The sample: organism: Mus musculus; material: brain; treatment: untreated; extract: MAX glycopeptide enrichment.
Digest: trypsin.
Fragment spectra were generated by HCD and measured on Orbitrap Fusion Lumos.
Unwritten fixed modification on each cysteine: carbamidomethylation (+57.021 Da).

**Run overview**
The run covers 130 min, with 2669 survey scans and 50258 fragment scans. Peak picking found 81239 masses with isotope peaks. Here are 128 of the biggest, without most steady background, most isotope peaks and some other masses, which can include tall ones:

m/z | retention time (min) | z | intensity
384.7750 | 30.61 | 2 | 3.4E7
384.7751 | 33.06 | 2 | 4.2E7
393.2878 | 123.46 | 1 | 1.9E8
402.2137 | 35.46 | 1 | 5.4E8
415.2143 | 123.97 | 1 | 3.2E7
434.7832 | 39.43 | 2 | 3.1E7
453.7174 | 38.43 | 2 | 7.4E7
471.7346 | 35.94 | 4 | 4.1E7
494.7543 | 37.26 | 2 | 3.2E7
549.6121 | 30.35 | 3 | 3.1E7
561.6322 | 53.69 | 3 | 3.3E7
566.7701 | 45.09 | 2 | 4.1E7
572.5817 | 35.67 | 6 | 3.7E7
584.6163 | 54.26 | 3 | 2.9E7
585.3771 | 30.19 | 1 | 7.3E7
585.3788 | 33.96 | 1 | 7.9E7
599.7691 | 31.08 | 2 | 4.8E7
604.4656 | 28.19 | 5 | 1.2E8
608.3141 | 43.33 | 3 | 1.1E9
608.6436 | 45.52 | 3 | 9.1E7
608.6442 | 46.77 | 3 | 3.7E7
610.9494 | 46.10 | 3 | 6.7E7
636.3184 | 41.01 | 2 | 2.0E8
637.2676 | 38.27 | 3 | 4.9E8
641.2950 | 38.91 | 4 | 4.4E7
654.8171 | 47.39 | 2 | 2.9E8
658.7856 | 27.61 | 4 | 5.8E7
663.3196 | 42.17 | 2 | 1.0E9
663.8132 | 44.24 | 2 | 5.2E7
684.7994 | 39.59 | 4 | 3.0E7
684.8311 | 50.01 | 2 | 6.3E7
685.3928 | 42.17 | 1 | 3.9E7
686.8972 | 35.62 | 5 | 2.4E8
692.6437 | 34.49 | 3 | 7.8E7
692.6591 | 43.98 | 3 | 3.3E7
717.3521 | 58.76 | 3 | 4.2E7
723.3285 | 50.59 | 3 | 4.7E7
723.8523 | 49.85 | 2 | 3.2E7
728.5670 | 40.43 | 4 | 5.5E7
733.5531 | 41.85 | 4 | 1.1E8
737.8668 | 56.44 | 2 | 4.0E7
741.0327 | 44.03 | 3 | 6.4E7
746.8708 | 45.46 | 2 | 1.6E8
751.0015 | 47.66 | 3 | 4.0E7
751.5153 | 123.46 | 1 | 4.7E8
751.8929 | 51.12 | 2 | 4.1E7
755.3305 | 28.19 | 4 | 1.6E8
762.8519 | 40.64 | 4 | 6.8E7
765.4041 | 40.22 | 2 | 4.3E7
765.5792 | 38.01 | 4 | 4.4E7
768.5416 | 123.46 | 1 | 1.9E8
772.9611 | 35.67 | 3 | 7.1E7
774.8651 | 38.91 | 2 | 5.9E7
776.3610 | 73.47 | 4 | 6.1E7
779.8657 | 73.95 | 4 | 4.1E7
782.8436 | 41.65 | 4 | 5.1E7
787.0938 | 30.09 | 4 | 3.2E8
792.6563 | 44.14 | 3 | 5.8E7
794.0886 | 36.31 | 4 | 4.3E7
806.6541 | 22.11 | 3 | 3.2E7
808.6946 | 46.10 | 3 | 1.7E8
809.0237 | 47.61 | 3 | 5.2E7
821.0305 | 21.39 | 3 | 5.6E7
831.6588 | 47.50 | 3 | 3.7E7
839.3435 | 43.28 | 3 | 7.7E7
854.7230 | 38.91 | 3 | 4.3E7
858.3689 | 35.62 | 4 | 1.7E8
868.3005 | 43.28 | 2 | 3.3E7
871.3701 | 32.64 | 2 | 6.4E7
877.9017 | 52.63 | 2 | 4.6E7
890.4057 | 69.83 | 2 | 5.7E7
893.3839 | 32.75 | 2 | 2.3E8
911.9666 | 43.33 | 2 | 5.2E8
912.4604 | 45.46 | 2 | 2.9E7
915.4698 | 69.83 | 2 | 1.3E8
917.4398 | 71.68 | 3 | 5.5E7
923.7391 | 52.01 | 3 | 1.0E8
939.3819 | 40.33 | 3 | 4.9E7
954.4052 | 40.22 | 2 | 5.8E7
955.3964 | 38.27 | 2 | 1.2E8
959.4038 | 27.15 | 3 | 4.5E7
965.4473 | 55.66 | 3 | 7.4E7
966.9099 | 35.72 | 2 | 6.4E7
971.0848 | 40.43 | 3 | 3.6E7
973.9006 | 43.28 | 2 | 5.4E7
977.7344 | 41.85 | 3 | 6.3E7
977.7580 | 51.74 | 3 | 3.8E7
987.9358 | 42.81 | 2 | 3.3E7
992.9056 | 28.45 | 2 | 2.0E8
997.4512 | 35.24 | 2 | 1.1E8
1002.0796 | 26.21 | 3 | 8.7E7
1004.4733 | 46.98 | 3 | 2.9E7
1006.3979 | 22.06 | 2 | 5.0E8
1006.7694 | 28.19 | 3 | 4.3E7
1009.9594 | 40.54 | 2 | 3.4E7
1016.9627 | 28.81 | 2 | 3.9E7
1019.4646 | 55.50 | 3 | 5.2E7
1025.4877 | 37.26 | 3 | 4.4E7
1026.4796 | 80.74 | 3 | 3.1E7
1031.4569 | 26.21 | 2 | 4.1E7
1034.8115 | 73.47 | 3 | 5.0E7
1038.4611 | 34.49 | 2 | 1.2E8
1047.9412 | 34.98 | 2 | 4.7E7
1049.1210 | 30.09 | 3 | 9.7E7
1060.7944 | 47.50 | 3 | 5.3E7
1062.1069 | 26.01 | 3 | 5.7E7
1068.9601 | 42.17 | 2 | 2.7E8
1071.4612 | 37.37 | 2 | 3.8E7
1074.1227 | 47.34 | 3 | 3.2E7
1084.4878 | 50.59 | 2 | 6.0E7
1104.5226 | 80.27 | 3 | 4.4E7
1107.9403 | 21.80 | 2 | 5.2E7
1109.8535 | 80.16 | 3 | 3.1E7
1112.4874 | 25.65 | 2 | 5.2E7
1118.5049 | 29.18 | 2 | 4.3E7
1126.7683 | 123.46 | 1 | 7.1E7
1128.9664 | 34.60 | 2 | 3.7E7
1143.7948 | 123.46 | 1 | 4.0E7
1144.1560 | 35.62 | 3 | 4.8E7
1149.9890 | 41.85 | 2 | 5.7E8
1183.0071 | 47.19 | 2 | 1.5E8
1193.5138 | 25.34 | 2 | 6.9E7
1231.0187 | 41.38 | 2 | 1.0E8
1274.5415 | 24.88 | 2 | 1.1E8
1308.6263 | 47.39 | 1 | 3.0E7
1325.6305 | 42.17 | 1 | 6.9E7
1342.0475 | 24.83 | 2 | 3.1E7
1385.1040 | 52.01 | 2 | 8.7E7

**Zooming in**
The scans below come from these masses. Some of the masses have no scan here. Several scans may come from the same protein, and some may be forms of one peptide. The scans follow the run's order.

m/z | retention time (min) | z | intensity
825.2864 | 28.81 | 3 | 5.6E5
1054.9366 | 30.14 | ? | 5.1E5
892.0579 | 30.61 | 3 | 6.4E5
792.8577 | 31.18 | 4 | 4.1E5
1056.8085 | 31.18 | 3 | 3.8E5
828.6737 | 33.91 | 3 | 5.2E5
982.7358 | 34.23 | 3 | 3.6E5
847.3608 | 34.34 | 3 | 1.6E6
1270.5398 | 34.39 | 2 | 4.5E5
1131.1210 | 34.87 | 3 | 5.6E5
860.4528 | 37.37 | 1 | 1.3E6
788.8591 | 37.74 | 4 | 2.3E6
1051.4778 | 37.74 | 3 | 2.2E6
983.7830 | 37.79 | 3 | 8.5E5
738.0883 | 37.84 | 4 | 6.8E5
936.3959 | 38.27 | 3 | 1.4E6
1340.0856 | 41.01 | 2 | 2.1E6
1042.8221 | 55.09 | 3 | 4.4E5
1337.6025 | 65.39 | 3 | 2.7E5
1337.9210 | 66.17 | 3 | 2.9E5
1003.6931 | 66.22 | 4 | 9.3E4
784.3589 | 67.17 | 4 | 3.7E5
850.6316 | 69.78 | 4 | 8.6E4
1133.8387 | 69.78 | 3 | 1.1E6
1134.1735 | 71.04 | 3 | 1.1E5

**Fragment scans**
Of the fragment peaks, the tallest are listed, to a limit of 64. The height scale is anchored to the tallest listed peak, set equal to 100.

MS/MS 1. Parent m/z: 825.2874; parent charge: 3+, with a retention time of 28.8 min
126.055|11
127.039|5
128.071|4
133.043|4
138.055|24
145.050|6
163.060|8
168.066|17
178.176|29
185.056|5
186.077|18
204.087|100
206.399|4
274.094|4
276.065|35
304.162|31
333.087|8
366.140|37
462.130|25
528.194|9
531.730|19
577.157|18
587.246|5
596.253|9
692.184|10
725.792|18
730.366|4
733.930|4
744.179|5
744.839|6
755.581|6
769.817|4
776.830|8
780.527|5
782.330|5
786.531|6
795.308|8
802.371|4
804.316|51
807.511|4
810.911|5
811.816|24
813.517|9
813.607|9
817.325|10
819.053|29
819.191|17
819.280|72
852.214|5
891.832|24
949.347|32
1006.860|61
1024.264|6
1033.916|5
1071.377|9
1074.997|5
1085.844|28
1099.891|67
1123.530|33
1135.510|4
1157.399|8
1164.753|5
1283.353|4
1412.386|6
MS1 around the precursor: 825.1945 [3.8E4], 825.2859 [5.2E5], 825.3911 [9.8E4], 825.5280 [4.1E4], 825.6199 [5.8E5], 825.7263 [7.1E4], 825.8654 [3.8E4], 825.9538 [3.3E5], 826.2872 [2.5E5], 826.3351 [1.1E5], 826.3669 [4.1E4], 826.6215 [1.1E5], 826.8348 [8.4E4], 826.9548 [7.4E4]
Assignments:
y2+ +ER	304.162
y8++	531.730
y9++ +E	596.253
y12++ +GSD	725.792
y14++ +GD	811.816
y15++ +C	891.832
y16++ +D	949.347
y17++ +D	1006.860
y18++ +E	1071.377
y19++ +G	1099.891
y20++ +D	1157.399
b2+ +CD	276.065
b3+ +G	333.087
b4+ +E	462.130
b5+ +D	577.157
b6+ +D	692.184
b7+ +C	852.214
b9+ +GD	1024.264
b12+ +GSD	1283.353
b13+ +E	1412.386
b19++	1085.844
y9-H2O++	587.246
a1+	133.043
Assignment: CDGEDDCGDGSDEPKEECDER [high]

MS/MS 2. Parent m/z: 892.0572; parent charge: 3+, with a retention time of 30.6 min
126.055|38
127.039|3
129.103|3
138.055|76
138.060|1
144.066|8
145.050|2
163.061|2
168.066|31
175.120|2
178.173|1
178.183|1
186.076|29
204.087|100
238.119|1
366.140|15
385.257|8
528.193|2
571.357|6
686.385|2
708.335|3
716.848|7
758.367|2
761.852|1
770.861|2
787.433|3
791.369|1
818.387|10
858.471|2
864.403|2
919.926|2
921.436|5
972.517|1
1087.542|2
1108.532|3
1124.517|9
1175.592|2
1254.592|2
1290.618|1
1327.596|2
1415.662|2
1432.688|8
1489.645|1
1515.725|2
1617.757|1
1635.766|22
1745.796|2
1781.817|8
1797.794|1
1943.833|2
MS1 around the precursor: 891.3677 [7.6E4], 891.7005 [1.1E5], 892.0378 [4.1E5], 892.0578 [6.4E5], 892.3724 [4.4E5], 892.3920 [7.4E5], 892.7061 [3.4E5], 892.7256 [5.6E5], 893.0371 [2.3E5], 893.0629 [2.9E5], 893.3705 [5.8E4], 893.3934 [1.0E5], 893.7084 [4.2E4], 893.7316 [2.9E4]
Assignments:
y1+ +R	175.120
y3+ +PL	385.257
y5+ +SV	571.357
y6+ +D	686.385
y7+ +T	787.433
y8+ +A	858.471
y9+ +N	972.517
y10+ +D	1087.542
HexNAc fragment	138.055
HexNAc fragment	144.066
HexNAc-2H2O	168.066
HexNAc-H2O	186.076
HexNAc	204.087
HexHexNAc	366.140
Hex2HexNAc	528.193
Y0++	716.848
Y1++	818.387
Y2++	919.926
Y0+	1432.688
Y1+	1635.766
Y1+Fuc+	1781.817
Assignment: GCKDN[Glycan:HexNAc3Hex3Fuc1]ATDSVPLR [fairly high]

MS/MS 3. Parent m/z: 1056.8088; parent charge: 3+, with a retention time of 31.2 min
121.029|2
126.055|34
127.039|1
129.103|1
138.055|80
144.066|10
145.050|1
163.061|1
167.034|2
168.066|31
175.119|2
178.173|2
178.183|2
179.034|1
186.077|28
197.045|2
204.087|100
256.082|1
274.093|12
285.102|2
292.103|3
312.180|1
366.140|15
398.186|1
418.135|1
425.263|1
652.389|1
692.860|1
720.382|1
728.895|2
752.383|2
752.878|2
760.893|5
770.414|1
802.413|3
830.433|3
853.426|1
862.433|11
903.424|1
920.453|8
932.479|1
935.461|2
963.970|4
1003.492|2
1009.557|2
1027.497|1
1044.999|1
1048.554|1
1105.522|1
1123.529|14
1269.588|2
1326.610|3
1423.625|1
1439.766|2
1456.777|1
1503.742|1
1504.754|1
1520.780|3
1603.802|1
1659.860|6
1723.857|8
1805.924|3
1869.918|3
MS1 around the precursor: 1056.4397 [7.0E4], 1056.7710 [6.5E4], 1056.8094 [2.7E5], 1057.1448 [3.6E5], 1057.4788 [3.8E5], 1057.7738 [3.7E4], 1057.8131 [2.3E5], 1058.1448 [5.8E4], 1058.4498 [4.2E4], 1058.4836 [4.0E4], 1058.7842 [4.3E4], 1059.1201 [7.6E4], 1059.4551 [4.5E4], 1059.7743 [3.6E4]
Assignments:
y1+ +R	175.119
y2+ +H	312.180
y3+ +L	425.263
y5+ +QV	652.389
y9+	1009.557
b2+ +M[Oxidation]H	285.102
b3+ +I	398.186
HexNAc fragment	138.055
HexNAc fragment	144.066
HexNAc-2H2O	168.066
HexNAc-H2O	186.077
HexNAc	204.087
HexHexNAc	366.140
Y0++	760.893
Y1++	862.433
Y1+Fuc++	935.461
Y2++	963.970
Y3++	1044.999
Y0+	1520.780
Y1+	1723.857
Y1+Fuc+	1869.918
Assignment: M[Oxidation]HINGSNVQVLHR with an N-glycan of about 1648 Da, composition not settled [fairly high]

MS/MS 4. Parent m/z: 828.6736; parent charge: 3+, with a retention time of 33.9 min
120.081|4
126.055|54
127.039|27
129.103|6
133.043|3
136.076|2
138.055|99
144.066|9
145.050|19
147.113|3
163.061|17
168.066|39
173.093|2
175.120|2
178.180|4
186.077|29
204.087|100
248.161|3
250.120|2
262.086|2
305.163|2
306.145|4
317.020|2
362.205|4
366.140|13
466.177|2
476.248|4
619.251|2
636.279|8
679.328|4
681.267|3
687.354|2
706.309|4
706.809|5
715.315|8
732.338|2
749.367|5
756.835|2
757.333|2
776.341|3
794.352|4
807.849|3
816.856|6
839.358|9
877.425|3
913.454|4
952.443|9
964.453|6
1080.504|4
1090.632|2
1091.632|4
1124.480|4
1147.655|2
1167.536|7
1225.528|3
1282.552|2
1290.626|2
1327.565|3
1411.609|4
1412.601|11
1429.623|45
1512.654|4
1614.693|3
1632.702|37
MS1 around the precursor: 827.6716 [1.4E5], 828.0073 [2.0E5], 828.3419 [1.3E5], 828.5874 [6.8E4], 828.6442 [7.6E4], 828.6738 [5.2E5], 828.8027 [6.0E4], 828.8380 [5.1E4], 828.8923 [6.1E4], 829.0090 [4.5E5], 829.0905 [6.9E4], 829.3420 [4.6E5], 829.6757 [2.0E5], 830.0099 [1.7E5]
Assignments:
y1+ +K	147.113
y2+ +T	248.161
y3+ +N	362.205
y4+ +N	476.248
y5+ +C	636.279
y6+ +L	749.367
y7+ +Q	877.425
y8+ +S	964.453
y9+ +C	1124.480
y10+ +T	1225.528
y11+ +G	1282.552
b3+ +FGT	306.145
b4+ +C	466.177
b6+ +SQ	681.267
b7+ +L	794.352
y1-H2O+	129.103
y3-NH3++	173.093
y5-NH3+	619.251
y6-NH3+	732.338
b7-H2O+	776.341
HexNAc fragment	138.055
HexNAc fragment	144.066
HexNAc-2H2O	168.066
HexNAc-H2O	186.077
HexNAc	204.087
HexHexNAc	366.140
Y0++	715.315
Y1++	816.856
Y0+	1429.623
Y1+	1632.702
int TC	262.086
imm(F)	120.081
imm(C(cam))	133.043
Assignment: FGTCSQLCN[Glycan:HexNAc2Hex4]NTK [fairly high]

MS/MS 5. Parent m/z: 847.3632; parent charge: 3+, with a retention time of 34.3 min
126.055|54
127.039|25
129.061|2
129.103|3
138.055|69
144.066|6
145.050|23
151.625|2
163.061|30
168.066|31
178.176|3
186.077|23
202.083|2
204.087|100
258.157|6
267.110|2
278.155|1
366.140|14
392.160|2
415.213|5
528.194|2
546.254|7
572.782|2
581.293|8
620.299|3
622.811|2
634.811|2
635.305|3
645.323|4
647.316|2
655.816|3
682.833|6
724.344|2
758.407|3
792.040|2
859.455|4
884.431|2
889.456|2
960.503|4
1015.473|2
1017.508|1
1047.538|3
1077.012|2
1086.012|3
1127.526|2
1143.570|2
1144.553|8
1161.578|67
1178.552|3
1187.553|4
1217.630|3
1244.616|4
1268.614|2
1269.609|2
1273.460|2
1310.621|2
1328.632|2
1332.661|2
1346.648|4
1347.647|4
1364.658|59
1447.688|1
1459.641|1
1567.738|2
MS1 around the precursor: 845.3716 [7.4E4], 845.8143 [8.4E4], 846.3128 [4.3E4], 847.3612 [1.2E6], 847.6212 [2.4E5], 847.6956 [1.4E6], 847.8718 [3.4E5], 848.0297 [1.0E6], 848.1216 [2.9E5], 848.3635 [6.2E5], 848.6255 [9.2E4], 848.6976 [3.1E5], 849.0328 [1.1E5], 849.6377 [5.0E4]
Assignments:
y2+ +MK	278.155
y3+ +H	415.213
y4+ +M	546.254
y5+ +V	645.323
y6+ +L	758.407
y7+ +T	859.455
y8+ +T	960.503
y9+ +S	1047.538
b2+ +NS	202.083
b8+	884.431
b9+ +M	1015.473
y1-H2O+	129.103
HexNAc fragment	138.055
HexNAc fragment	144.066
HexNAc-2H2O	168.066
HexNAc-H2O	186.077
HexNAc	204.087
HexHexNAc	366.140
Hex2HexNAc	528.194
Y0++	581.293
Y1++	682.833
Y0+	1161.578
Y1+	1364.658
Y2+	1567.738
Assignment: NSTTLVMHMK, glycosylated (about 1378 Da of glycan, composition uncertain) [fairly high]

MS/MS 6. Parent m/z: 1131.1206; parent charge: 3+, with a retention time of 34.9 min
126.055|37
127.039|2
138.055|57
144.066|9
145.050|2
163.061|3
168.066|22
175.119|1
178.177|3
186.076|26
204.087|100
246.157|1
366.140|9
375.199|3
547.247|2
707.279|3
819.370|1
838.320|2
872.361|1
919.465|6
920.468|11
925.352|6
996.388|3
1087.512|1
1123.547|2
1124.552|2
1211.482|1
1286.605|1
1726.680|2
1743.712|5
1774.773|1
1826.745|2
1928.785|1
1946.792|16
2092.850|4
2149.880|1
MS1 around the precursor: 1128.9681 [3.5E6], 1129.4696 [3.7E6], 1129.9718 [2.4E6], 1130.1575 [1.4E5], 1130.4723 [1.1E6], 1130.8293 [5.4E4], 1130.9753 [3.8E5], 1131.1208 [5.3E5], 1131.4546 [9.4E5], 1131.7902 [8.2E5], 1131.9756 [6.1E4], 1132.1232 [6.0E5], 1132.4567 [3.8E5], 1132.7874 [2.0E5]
Assignments:
y1+ +R	175.119
y2+ +A	246.157
y3+ +E	375.199
y5+ +GD	547.247
y6+ +C	707.279
y7+ +M	838.320
y8+ +S	925.352
y9+ +A	996.388
y11+ +TN	1211.482
b8+	819.370
HexNAc fragment	138.055
HexNAc fragment	144.066
HexNAc-2H2O	168.066
HexNAc-H2O	186.076
HexNAc	204.087
HexHexNAc	366.140
Y0++	872.361
Y0+	1743.712
Y1+	1946.792
Y1+Fuc+	2092.850
Y2+	2149.880
Assignment: LTSCATNASMCGDEAR with an N-glycan of about 1648 Da, composition not settled [fairly high]

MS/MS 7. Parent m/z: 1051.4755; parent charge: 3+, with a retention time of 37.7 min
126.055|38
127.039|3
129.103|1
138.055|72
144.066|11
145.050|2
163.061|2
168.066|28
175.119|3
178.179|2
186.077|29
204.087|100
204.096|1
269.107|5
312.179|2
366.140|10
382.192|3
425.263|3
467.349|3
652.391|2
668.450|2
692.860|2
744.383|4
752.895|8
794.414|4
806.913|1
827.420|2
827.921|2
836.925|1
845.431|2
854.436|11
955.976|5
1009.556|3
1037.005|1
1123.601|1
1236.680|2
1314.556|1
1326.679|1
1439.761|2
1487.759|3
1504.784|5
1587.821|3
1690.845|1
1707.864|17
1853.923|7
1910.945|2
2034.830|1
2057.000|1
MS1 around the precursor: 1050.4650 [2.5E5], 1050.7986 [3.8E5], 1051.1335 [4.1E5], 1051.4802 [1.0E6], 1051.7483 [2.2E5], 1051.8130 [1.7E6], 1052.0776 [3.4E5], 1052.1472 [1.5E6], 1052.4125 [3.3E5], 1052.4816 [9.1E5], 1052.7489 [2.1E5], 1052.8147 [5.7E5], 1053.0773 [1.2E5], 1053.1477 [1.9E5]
Assignments:
y1+ +R	175.119
y2+ +H	312.179
y3+ +L	425.263
y5+ +QV	652.391
y9+	1009.556
y10+ +N	1123.601
y11+ +I	1236.680
b2+ +MH	269.107
b3+ +I	382.192
HexNAc fragment	138.055
HexNAc fragment	144.066
HexNAc-2H2O	168.066
HexNAc-H2O	186.077
HexNAc	204.087
HexHexNAc	366.140
Y0++	752.895
Y1++	854.436
Y2++	955.976
Y3++	1037.005
Y0+	1504.784
Y1+	1707.864
Y1+Fuc+	1853.923
Y2+	1910.945
Y2+Fuc+	2057.000
Assignment: MHIN[Glycan:HexNAc5Hex3Fuc1]GSNVQVLHR [fairly high]

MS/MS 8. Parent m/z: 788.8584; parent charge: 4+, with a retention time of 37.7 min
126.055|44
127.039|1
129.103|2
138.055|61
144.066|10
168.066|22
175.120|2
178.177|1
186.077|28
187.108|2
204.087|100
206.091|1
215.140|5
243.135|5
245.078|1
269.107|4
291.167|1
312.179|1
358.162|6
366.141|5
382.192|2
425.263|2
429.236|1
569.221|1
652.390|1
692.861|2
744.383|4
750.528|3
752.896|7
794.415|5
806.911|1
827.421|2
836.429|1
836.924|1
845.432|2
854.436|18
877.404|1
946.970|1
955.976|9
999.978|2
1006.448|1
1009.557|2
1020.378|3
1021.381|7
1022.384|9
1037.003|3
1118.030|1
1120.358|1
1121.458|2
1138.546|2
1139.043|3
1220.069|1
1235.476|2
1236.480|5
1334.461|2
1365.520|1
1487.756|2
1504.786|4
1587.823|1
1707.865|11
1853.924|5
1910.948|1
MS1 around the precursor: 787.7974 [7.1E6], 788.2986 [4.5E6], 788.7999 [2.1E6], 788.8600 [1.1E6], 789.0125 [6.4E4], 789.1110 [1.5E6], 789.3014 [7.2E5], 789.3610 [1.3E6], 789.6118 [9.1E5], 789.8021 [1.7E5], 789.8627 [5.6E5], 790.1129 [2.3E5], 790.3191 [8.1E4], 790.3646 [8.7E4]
Assignments:
y1+ +R	175.120
y2+ +H	312.179
y3+ +L	425.263
y5+ +QV	652.390
y9+	1009.557
b2+ +MH	269.107
b3+ +I	382.192
HexNAc fragment	138.055
HexNAc fragment	144.066
HexNAc-2H2O	168.066
HexNAc-H2O	186.077
HexNAc	204.087
HexHexNAc	366.141
Y0++	752.896
Y1++	854.436
Y2++	955.976
Y3++	1037.003
Y4++	1118.030
Y0+	1504.786
Y1+	1707.865
Y1+Fuc+	1853.924
Y2+	1910.948
Assignment: MHIN[Glycan:HexNAc5Hex3Fuc1]GSNVQVLHR [fairly high]

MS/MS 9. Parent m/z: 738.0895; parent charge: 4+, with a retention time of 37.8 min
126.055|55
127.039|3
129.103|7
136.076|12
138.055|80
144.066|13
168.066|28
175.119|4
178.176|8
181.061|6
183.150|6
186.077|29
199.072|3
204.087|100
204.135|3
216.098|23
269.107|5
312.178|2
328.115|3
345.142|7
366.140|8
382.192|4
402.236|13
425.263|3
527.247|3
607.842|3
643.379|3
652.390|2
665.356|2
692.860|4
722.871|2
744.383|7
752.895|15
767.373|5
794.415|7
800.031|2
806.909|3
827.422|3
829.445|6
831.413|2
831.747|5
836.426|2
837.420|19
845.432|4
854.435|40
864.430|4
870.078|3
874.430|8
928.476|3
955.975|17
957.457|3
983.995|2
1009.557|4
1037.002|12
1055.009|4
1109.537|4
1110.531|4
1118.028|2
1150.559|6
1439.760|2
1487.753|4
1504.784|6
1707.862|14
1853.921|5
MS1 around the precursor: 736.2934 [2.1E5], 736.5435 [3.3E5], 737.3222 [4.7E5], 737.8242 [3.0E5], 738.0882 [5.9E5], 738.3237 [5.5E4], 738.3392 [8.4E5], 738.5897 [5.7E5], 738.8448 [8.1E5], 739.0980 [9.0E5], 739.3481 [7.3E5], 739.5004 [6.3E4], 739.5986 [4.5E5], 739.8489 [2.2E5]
Assignments:
y1+ +R	175.119
y2+ +H	312.178
y3+ +L	425.263
y5+ +QV	652.390
y9+	1009.557
b2+ +MH	269.107
b3+ +I	382.192
HexNAc fragment	138.055
HexNAc fragment	144.066
HexNAc-2H2O	168.066
HexNAc-H2O	186.077
HexNAc	204.087
HexHexNAc	366.140
Y0++	752.895
Y1++	854.435
Y2++	955.975
Y3++	1037.002
Y4++	1118.028
Y0+	1504.784
Y1+	1707.862
Y1+Fuc+	1853.921
Assignment: MHINGSNVQVLHR plus an N-glycan near 1445 Da; its composition is open [fairly high]

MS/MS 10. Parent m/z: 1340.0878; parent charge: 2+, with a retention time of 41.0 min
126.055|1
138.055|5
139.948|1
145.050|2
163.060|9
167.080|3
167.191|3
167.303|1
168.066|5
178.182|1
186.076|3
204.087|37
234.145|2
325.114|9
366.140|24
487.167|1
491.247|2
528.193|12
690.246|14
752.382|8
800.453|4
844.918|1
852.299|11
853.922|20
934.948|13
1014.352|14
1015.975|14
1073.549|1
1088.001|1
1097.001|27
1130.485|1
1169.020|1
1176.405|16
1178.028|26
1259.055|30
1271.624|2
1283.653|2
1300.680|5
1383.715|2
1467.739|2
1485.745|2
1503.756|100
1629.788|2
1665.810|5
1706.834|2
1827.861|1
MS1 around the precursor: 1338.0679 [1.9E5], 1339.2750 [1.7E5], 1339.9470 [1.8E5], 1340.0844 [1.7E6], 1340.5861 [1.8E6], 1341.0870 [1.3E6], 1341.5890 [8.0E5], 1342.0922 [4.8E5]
Assignments:
y2+ +SK	234.145
y5+ +AAD	491.247
y8+ +PIV	800.453
y11+ +GTD	1073.549
HexNAc fragment	138.055
HexNAc-2H2O	168.066
HexNAc-H2O	186.076
HexNAc	204.087
HexHexNAc	366.140
Hex2HexNAc	528.193
Y1++	752.382
Y2++	853.922
Y3++	934.948
Y4++	1015.975
Y5++	1097.001
Y0+	1300.680
Y1+	1503.756
Y2+	1706.834
Assignment: LN[Glycan:HexNAc2Hex6]GTDPIVAADSK [fairly high]

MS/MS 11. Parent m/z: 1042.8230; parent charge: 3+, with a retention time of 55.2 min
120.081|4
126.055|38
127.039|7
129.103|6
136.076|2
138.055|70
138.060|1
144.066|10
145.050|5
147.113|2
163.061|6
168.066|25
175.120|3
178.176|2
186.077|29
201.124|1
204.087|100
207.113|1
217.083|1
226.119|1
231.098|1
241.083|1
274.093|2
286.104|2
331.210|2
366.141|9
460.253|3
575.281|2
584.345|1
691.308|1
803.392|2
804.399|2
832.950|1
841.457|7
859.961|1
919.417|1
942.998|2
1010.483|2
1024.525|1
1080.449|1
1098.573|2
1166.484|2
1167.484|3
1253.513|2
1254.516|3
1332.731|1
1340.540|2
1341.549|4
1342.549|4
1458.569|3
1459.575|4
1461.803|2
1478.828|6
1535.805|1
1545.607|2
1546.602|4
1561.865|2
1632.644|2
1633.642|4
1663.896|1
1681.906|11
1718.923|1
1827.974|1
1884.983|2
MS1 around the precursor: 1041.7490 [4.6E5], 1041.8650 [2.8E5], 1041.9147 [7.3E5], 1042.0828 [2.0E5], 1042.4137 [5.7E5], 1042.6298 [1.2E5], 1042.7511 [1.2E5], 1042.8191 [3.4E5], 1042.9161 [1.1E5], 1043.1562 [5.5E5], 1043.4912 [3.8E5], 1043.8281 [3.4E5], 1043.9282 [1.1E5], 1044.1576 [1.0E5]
Assignments: none
Assignment: none found

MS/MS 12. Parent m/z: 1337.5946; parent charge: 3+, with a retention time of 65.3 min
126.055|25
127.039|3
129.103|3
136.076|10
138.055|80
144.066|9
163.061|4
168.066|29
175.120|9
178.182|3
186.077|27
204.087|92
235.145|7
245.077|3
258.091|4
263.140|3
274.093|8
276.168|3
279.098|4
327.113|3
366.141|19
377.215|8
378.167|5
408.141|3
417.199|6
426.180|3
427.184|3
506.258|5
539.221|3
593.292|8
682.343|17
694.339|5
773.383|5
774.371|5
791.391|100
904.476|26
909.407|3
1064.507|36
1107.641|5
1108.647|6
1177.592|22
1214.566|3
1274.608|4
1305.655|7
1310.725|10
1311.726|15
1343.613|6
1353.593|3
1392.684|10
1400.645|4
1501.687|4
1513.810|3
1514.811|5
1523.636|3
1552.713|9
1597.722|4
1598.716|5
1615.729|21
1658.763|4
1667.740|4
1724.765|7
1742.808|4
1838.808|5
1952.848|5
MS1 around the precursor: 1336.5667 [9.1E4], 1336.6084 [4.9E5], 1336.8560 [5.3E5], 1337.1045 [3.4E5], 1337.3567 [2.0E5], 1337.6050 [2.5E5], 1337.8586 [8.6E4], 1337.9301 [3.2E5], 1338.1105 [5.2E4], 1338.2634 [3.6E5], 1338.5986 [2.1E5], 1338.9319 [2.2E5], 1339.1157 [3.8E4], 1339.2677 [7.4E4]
Assignments:
y1+ +R	175.120
y2+ +T	276.168
y3+ +T	377.215
y4+ +E	506.258
y5+ +S	593.292
y6+ +T	694.339
y7+ +P	791.391
y8+ +L	904.476
y9+ +C	1064.507
y10+ +L	1177.592
y11+ +Q	1305.655
y12+ +S	1392.684
y13+ +C	1552.713
y14+ +D	1667.740
y15+ +G	1724.765
y16+ +N	1838.808
y17+ +N	1952.848
b2+ +VY	263.140
b3+ +D	378.167
b10+	1214.566
b11+ +E	1343.613
b12+ +G	1400.645
b13+ +T	1501.687
b14+ +N	1615.729
y7-H2O+	773.383
y7-NH3+	774.371
y27-NH3++	1523.636
b14-H2O+	1597.722
b14-NH3+	1598.716
a2+	235.145
int DE	245.077
int PC	258.091
int YD	279.098
int YDE	408.141
imm(Y)	136.076
Assignment: VYDESIQLEHEGTNPCSVNNGDCSQLCLPTSETTR [high]

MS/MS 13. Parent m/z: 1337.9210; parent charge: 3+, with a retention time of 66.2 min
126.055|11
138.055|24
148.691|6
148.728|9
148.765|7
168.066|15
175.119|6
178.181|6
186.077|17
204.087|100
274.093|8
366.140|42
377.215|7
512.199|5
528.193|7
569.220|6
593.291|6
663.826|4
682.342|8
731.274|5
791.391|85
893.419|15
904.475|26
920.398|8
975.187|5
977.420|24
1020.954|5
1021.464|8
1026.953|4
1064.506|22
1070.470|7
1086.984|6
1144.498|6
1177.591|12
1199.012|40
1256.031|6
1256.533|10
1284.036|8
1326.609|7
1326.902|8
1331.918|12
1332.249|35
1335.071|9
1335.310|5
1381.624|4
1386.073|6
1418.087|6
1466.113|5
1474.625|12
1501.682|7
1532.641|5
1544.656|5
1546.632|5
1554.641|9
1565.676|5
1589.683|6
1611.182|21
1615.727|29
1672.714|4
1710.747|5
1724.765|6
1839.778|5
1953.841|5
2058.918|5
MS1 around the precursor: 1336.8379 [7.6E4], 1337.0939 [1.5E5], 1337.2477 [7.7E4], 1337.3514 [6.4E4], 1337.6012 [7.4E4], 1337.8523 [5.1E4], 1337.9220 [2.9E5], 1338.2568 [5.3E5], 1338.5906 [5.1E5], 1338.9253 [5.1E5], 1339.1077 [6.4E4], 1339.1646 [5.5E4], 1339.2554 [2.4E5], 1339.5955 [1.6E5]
Against scan 12, this peptide measures about 0.98 Da heavier. Recurring here: scan 12's y1+, y3+, y5+, y7+, y8+, y9+, y10+ and y15+. Shifted by that mass: that scan's y16+ to 1839.778, y17+ to 1953.841.
Assignments:
y1+ +R	175.119
y3+ +TT	377.215
y5+ +SE	593.291
y7+ +PT	791.391
y8+ +L	904.475
y9+ +C	1064.506
y10+ +L	1177.591
y15+	1724.765
y16+ +N[Deamidated]	1839.778
y16++	920.398
y17+ +N	1953.841
y17++	977.420
y18++ +V	1026.953
y19++ +S	1070.470
y21++ +PC	1199.012
y22++ +N	1256.031
y24++ +GT	1335.071
y27++ +EHE	1532.641
b13+	1501.682
b14+ +N	1615.727
b18+	2058.918
b19++ +N	1086.984
b20++ +N[Deamidated]	1144.498
b25++	1418.087
b26++ +L	1474.625
b27++ +C	1554.641
b28++ +L	1611.182
b18-H2O++	1020.954
b26-NH3++	1466.113
prec-H2O+++	1331.918
prec-NH3+++	1332.249
b18-H2O++ 13C	1021.464
y22++ 13C	1256.533
Assignment: VYDESIQLEHEGTNPCSVNN[Deamidated]GDCSQLCLPTSETTR [fairly high]

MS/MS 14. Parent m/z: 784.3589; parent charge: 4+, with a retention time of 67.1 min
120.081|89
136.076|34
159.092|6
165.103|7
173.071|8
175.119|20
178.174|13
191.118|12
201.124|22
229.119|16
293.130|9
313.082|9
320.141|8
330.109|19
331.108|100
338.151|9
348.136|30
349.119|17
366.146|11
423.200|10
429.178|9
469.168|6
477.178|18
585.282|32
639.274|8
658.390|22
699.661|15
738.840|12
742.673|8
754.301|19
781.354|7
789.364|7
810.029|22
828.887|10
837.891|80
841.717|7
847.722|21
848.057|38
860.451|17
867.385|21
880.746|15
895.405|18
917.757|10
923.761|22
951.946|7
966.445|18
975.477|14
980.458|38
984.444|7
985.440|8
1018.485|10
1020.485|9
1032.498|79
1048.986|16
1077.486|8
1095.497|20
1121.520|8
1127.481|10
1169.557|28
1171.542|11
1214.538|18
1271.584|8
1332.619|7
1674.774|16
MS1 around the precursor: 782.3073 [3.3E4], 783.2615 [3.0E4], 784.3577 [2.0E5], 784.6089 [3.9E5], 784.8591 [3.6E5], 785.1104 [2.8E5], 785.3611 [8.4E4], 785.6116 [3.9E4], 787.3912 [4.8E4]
Assignments: none
Assignment: not identified

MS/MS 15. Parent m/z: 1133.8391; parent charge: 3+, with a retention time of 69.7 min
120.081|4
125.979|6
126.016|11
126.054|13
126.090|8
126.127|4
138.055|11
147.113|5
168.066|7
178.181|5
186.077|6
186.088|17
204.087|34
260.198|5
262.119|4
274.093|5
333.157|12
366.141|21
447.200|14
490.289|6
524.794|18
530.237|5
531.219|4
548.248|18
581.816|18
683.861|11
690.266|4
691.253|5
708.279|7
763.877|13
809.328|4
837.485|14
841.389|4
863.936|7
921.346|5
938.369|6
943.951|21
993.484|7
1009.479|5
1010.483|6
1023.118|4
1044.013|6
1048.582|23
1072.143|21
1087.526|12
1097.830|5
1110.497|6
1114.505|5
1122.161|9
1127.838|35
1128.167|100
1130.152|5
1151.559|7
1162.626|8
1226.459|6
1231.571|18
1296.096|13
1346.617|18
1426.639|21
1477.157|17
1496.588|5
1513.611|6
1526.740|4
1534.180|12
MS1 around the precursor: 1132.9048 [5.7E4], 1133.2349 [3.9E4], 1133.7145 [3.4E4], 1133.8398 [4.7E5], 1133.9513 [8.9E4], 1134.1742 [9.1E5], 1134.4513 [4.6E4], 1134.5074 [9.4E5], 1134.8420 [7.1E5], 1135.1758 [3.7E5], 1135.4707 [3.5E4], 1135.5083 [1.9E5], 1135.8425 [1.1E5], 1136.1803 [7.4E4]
Assignments:
y1+ +K	147.113
y2+ +I	260.198
y4+ +TE	490.289
y7+ +PHL	837.485
y9+ +PN	1048.582
y9++	524.794
y10+ +N	1162.626
y10++	581.816
y12++ +GF	683.861
y13+ +C	1526.740
y13++	763.877
y15++ +SL	863.936
y16++ +C	943.951
y17++ +V	993.484
y18++ +T	1044.013
y19++ +S	1087.526
y20++ +Q	1151.559
y21++ +C	1231.571
y22++ +E	1296.096
y23++ +T	1346.617
y24++ +C	1426.639
y25++ +T	1477.157
y26++ +N	1534.180
y26+++	1023.118
y27+++ +F	1072.143
b2+ +AN	186.088
b3+ +F	333.157
b4+ +N	447.200
b5+ +T	548.248
b6+ +C	708.279
b7+ +T	809.328
b8+ +E	938.369
b10+ +CQ	1226.459
b13+ +STV	1513.611
b5-H2O+	530.237
b5-NH3+	531.219
b6-H2O+	690.266
b6-NH3+	691.253
b8-NH3+	921.346
b13-NH3+	1496.588
prec-H2O+++	1127.838
prec-NH3+++	1128.167
int NF	262.119
imm(F)	120.081
Assignment: ANFNTCTECQSTVCSLCGFNPNPHLTEIK [high]

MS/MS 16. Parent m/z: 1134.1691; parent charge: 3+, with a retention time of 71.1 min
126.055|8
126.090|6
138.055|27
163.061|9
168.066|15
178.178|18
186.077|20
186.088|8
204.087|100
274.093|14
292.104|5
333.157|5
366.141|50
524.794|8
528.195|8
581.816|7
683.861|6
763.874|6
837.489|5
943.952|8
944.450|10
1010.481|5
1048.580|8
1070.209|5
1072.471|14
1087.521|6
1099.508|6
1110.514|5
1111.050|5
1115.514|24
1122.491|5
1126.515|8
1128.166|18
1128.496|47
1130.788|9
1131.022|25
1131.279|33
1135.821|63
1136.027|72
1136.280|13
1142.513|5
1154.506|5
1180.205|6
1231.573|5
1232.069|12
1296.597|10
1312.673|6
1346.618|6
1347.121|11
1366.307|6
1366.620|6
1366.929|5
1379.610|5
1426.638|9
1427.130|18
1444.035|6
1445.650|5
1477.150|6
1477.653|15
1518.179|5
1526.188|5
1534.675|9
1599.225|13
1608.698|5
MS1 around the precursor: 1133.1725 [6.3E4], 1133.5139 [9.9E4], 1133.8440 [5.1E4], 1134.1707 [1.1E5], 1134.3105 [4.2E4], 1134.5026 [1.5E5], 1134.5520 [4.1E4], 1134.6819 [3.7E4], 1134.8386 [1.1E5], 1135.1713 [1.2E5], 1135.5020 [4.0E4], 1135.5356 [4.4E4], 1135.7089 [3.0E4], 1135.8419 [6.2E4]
Compared with scan 15, this peptide measures about 0.99 Da heavier. Recurring here: that scan's y7+, y9+, y9++, y10++, y12++, y13++, y16++ and y19++. Shifted by that mass, divided by the ion's charge: that scan's y21++ to 1232.069, y22++ to 1296.597, y23++ to 1347.121, y24++ to 1427.130, y25++ to 1477.653.
Assignments:
y7+	837.489
y9+ +PN	1048.580
y9++	524.794
y10++ +N	581.816
y12++ +GF	683.861
y13++ +C	763.874
y16++ +CSL	943.952
y19++ +STV	1087.521
y21++ +CQ[Deamidated]	1232.069
y22++ +E	1296.597
y23++ +T	1347.121
y24++ +C	1427.130
y25++ +T	1477.653
y26++ +N	1534.675
y27+++ +F	1072.471
b2+ +AN	186.088
b3+ +F	333.157
y27-H2O++	1599.225
prec-H2O+++	1128.166
prec-NH3+++	1128.496
y16++ 13C	944.450
Assignment: ANFNTCTECQ[Deamidated]STVCSLCGFNPNPHLTEIK [medium]; else ANFN[Deamidated]TCTECQSTVCSLCGFNPNPHLTEIK [very low]
Localization is not certain.

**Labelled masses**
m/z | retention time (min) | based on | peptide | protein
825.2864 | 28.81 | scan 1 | CDGEDDCGDGSDEPKEECDER | Lrp1
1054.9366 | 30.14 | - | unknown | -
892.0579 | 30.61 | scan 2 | GCKDN[Glycan:HexNAc3Hex3Fuc1]ATDSVPLR | Lrp1
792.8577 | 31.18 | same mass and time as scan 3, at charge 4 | M[Oxidation]HINGSNVQVLHR with an N-glycan of about 1648 Da, composition not settled | Lrp1
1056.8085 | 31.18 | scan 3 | M[Oxidation]HINGSNVQVLHR carrying about 1648 Da of N-glycan of unsettled composition | Lrp1
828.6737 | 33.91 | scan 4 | FGTCSQLCN[Glycan:HexNAc2Hex4]NTK | Lrp1
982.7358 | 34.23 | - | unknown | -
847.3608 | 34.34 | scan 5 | NSTTLVMHMK with an N-glycan of about 1378 Da, composition not settled | Lrp1
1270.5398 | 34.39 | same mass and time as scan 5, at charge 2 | NSTTLVMHMK carrying about 1378 Da of N-glycan of unsettled composition | Lrp1
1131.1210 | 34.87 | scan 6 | LTSCATNASMCGDEAR carrying about 1648 Da of N-glycan of unsettled composition | Lrp1
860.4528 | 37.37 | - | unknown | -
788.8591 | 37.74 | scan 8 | MHIN[Glycan:HexNAc5Hex3Fuc1]GSNVQVLHR | Lrp1
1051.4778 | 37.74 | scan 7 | MHIN[Glycan:HexNAc5Hex3Fuc1]GSNVQVLHR | Lrp1
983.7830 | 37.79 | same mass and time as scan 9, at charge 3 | MHINGSNVQVLHR carrying about 1445 Da of N-glycan of unsettled composition | Lrp1
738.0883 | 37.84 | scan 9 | MHINGSNVQVLHR carrying about 1445 Da of N-glycan of unsettled composition | Lrp1
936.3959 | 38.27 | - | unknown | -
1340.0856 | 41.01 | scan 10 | LN[Glycan:HexNAc2Hex6]GTDPIVAADSK | Lrp1
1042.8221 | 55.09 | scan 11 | unknown | -
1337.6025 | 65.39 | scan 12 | VYDESIQLEHEGTNPCSVNNGDCSQLCLPTSETTR | Lrp1
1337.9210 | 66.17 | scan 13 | VYDESIQLEHEGTNPCSVNN[Deamidated]GDCSQLCLPTSETTR | Lrp1
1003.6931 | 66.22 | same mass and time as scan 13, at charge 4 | VYDESIQLEHEGTNPCSVNN[Deamidated]GDCSQLCLPTSETTR | Lrp1
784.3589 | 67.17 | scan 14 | unknown | -
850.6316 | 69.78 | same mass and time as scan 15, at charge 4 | ANFNTCTECQSTVCSLCGFNPNPHLTEIK | Pclo
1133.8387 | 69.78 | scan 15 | ANFNTCTECQSTVCSLCGFNPNPHLTEIK | Pclo
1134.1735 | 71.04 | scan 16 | ANFNTCTECQ[Deamidated]STVCSLCGFNPNPHLTEIK (site uncertain) | Pclo

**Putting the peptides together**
- Scans 1, 2, 3, 4, 5, 6, 7, 8, 9, 10, 12 and 13: 8 peptides of Prolow-density lipoprotein receptor-related protein 1 (Lrp1, Q91ZX7). These scans cover residues 1826-1870, 2124-2136, 3087-3099, 3515-3535, 3783-3798, 3832-3843 and 4075-4087 of its 4545 residues.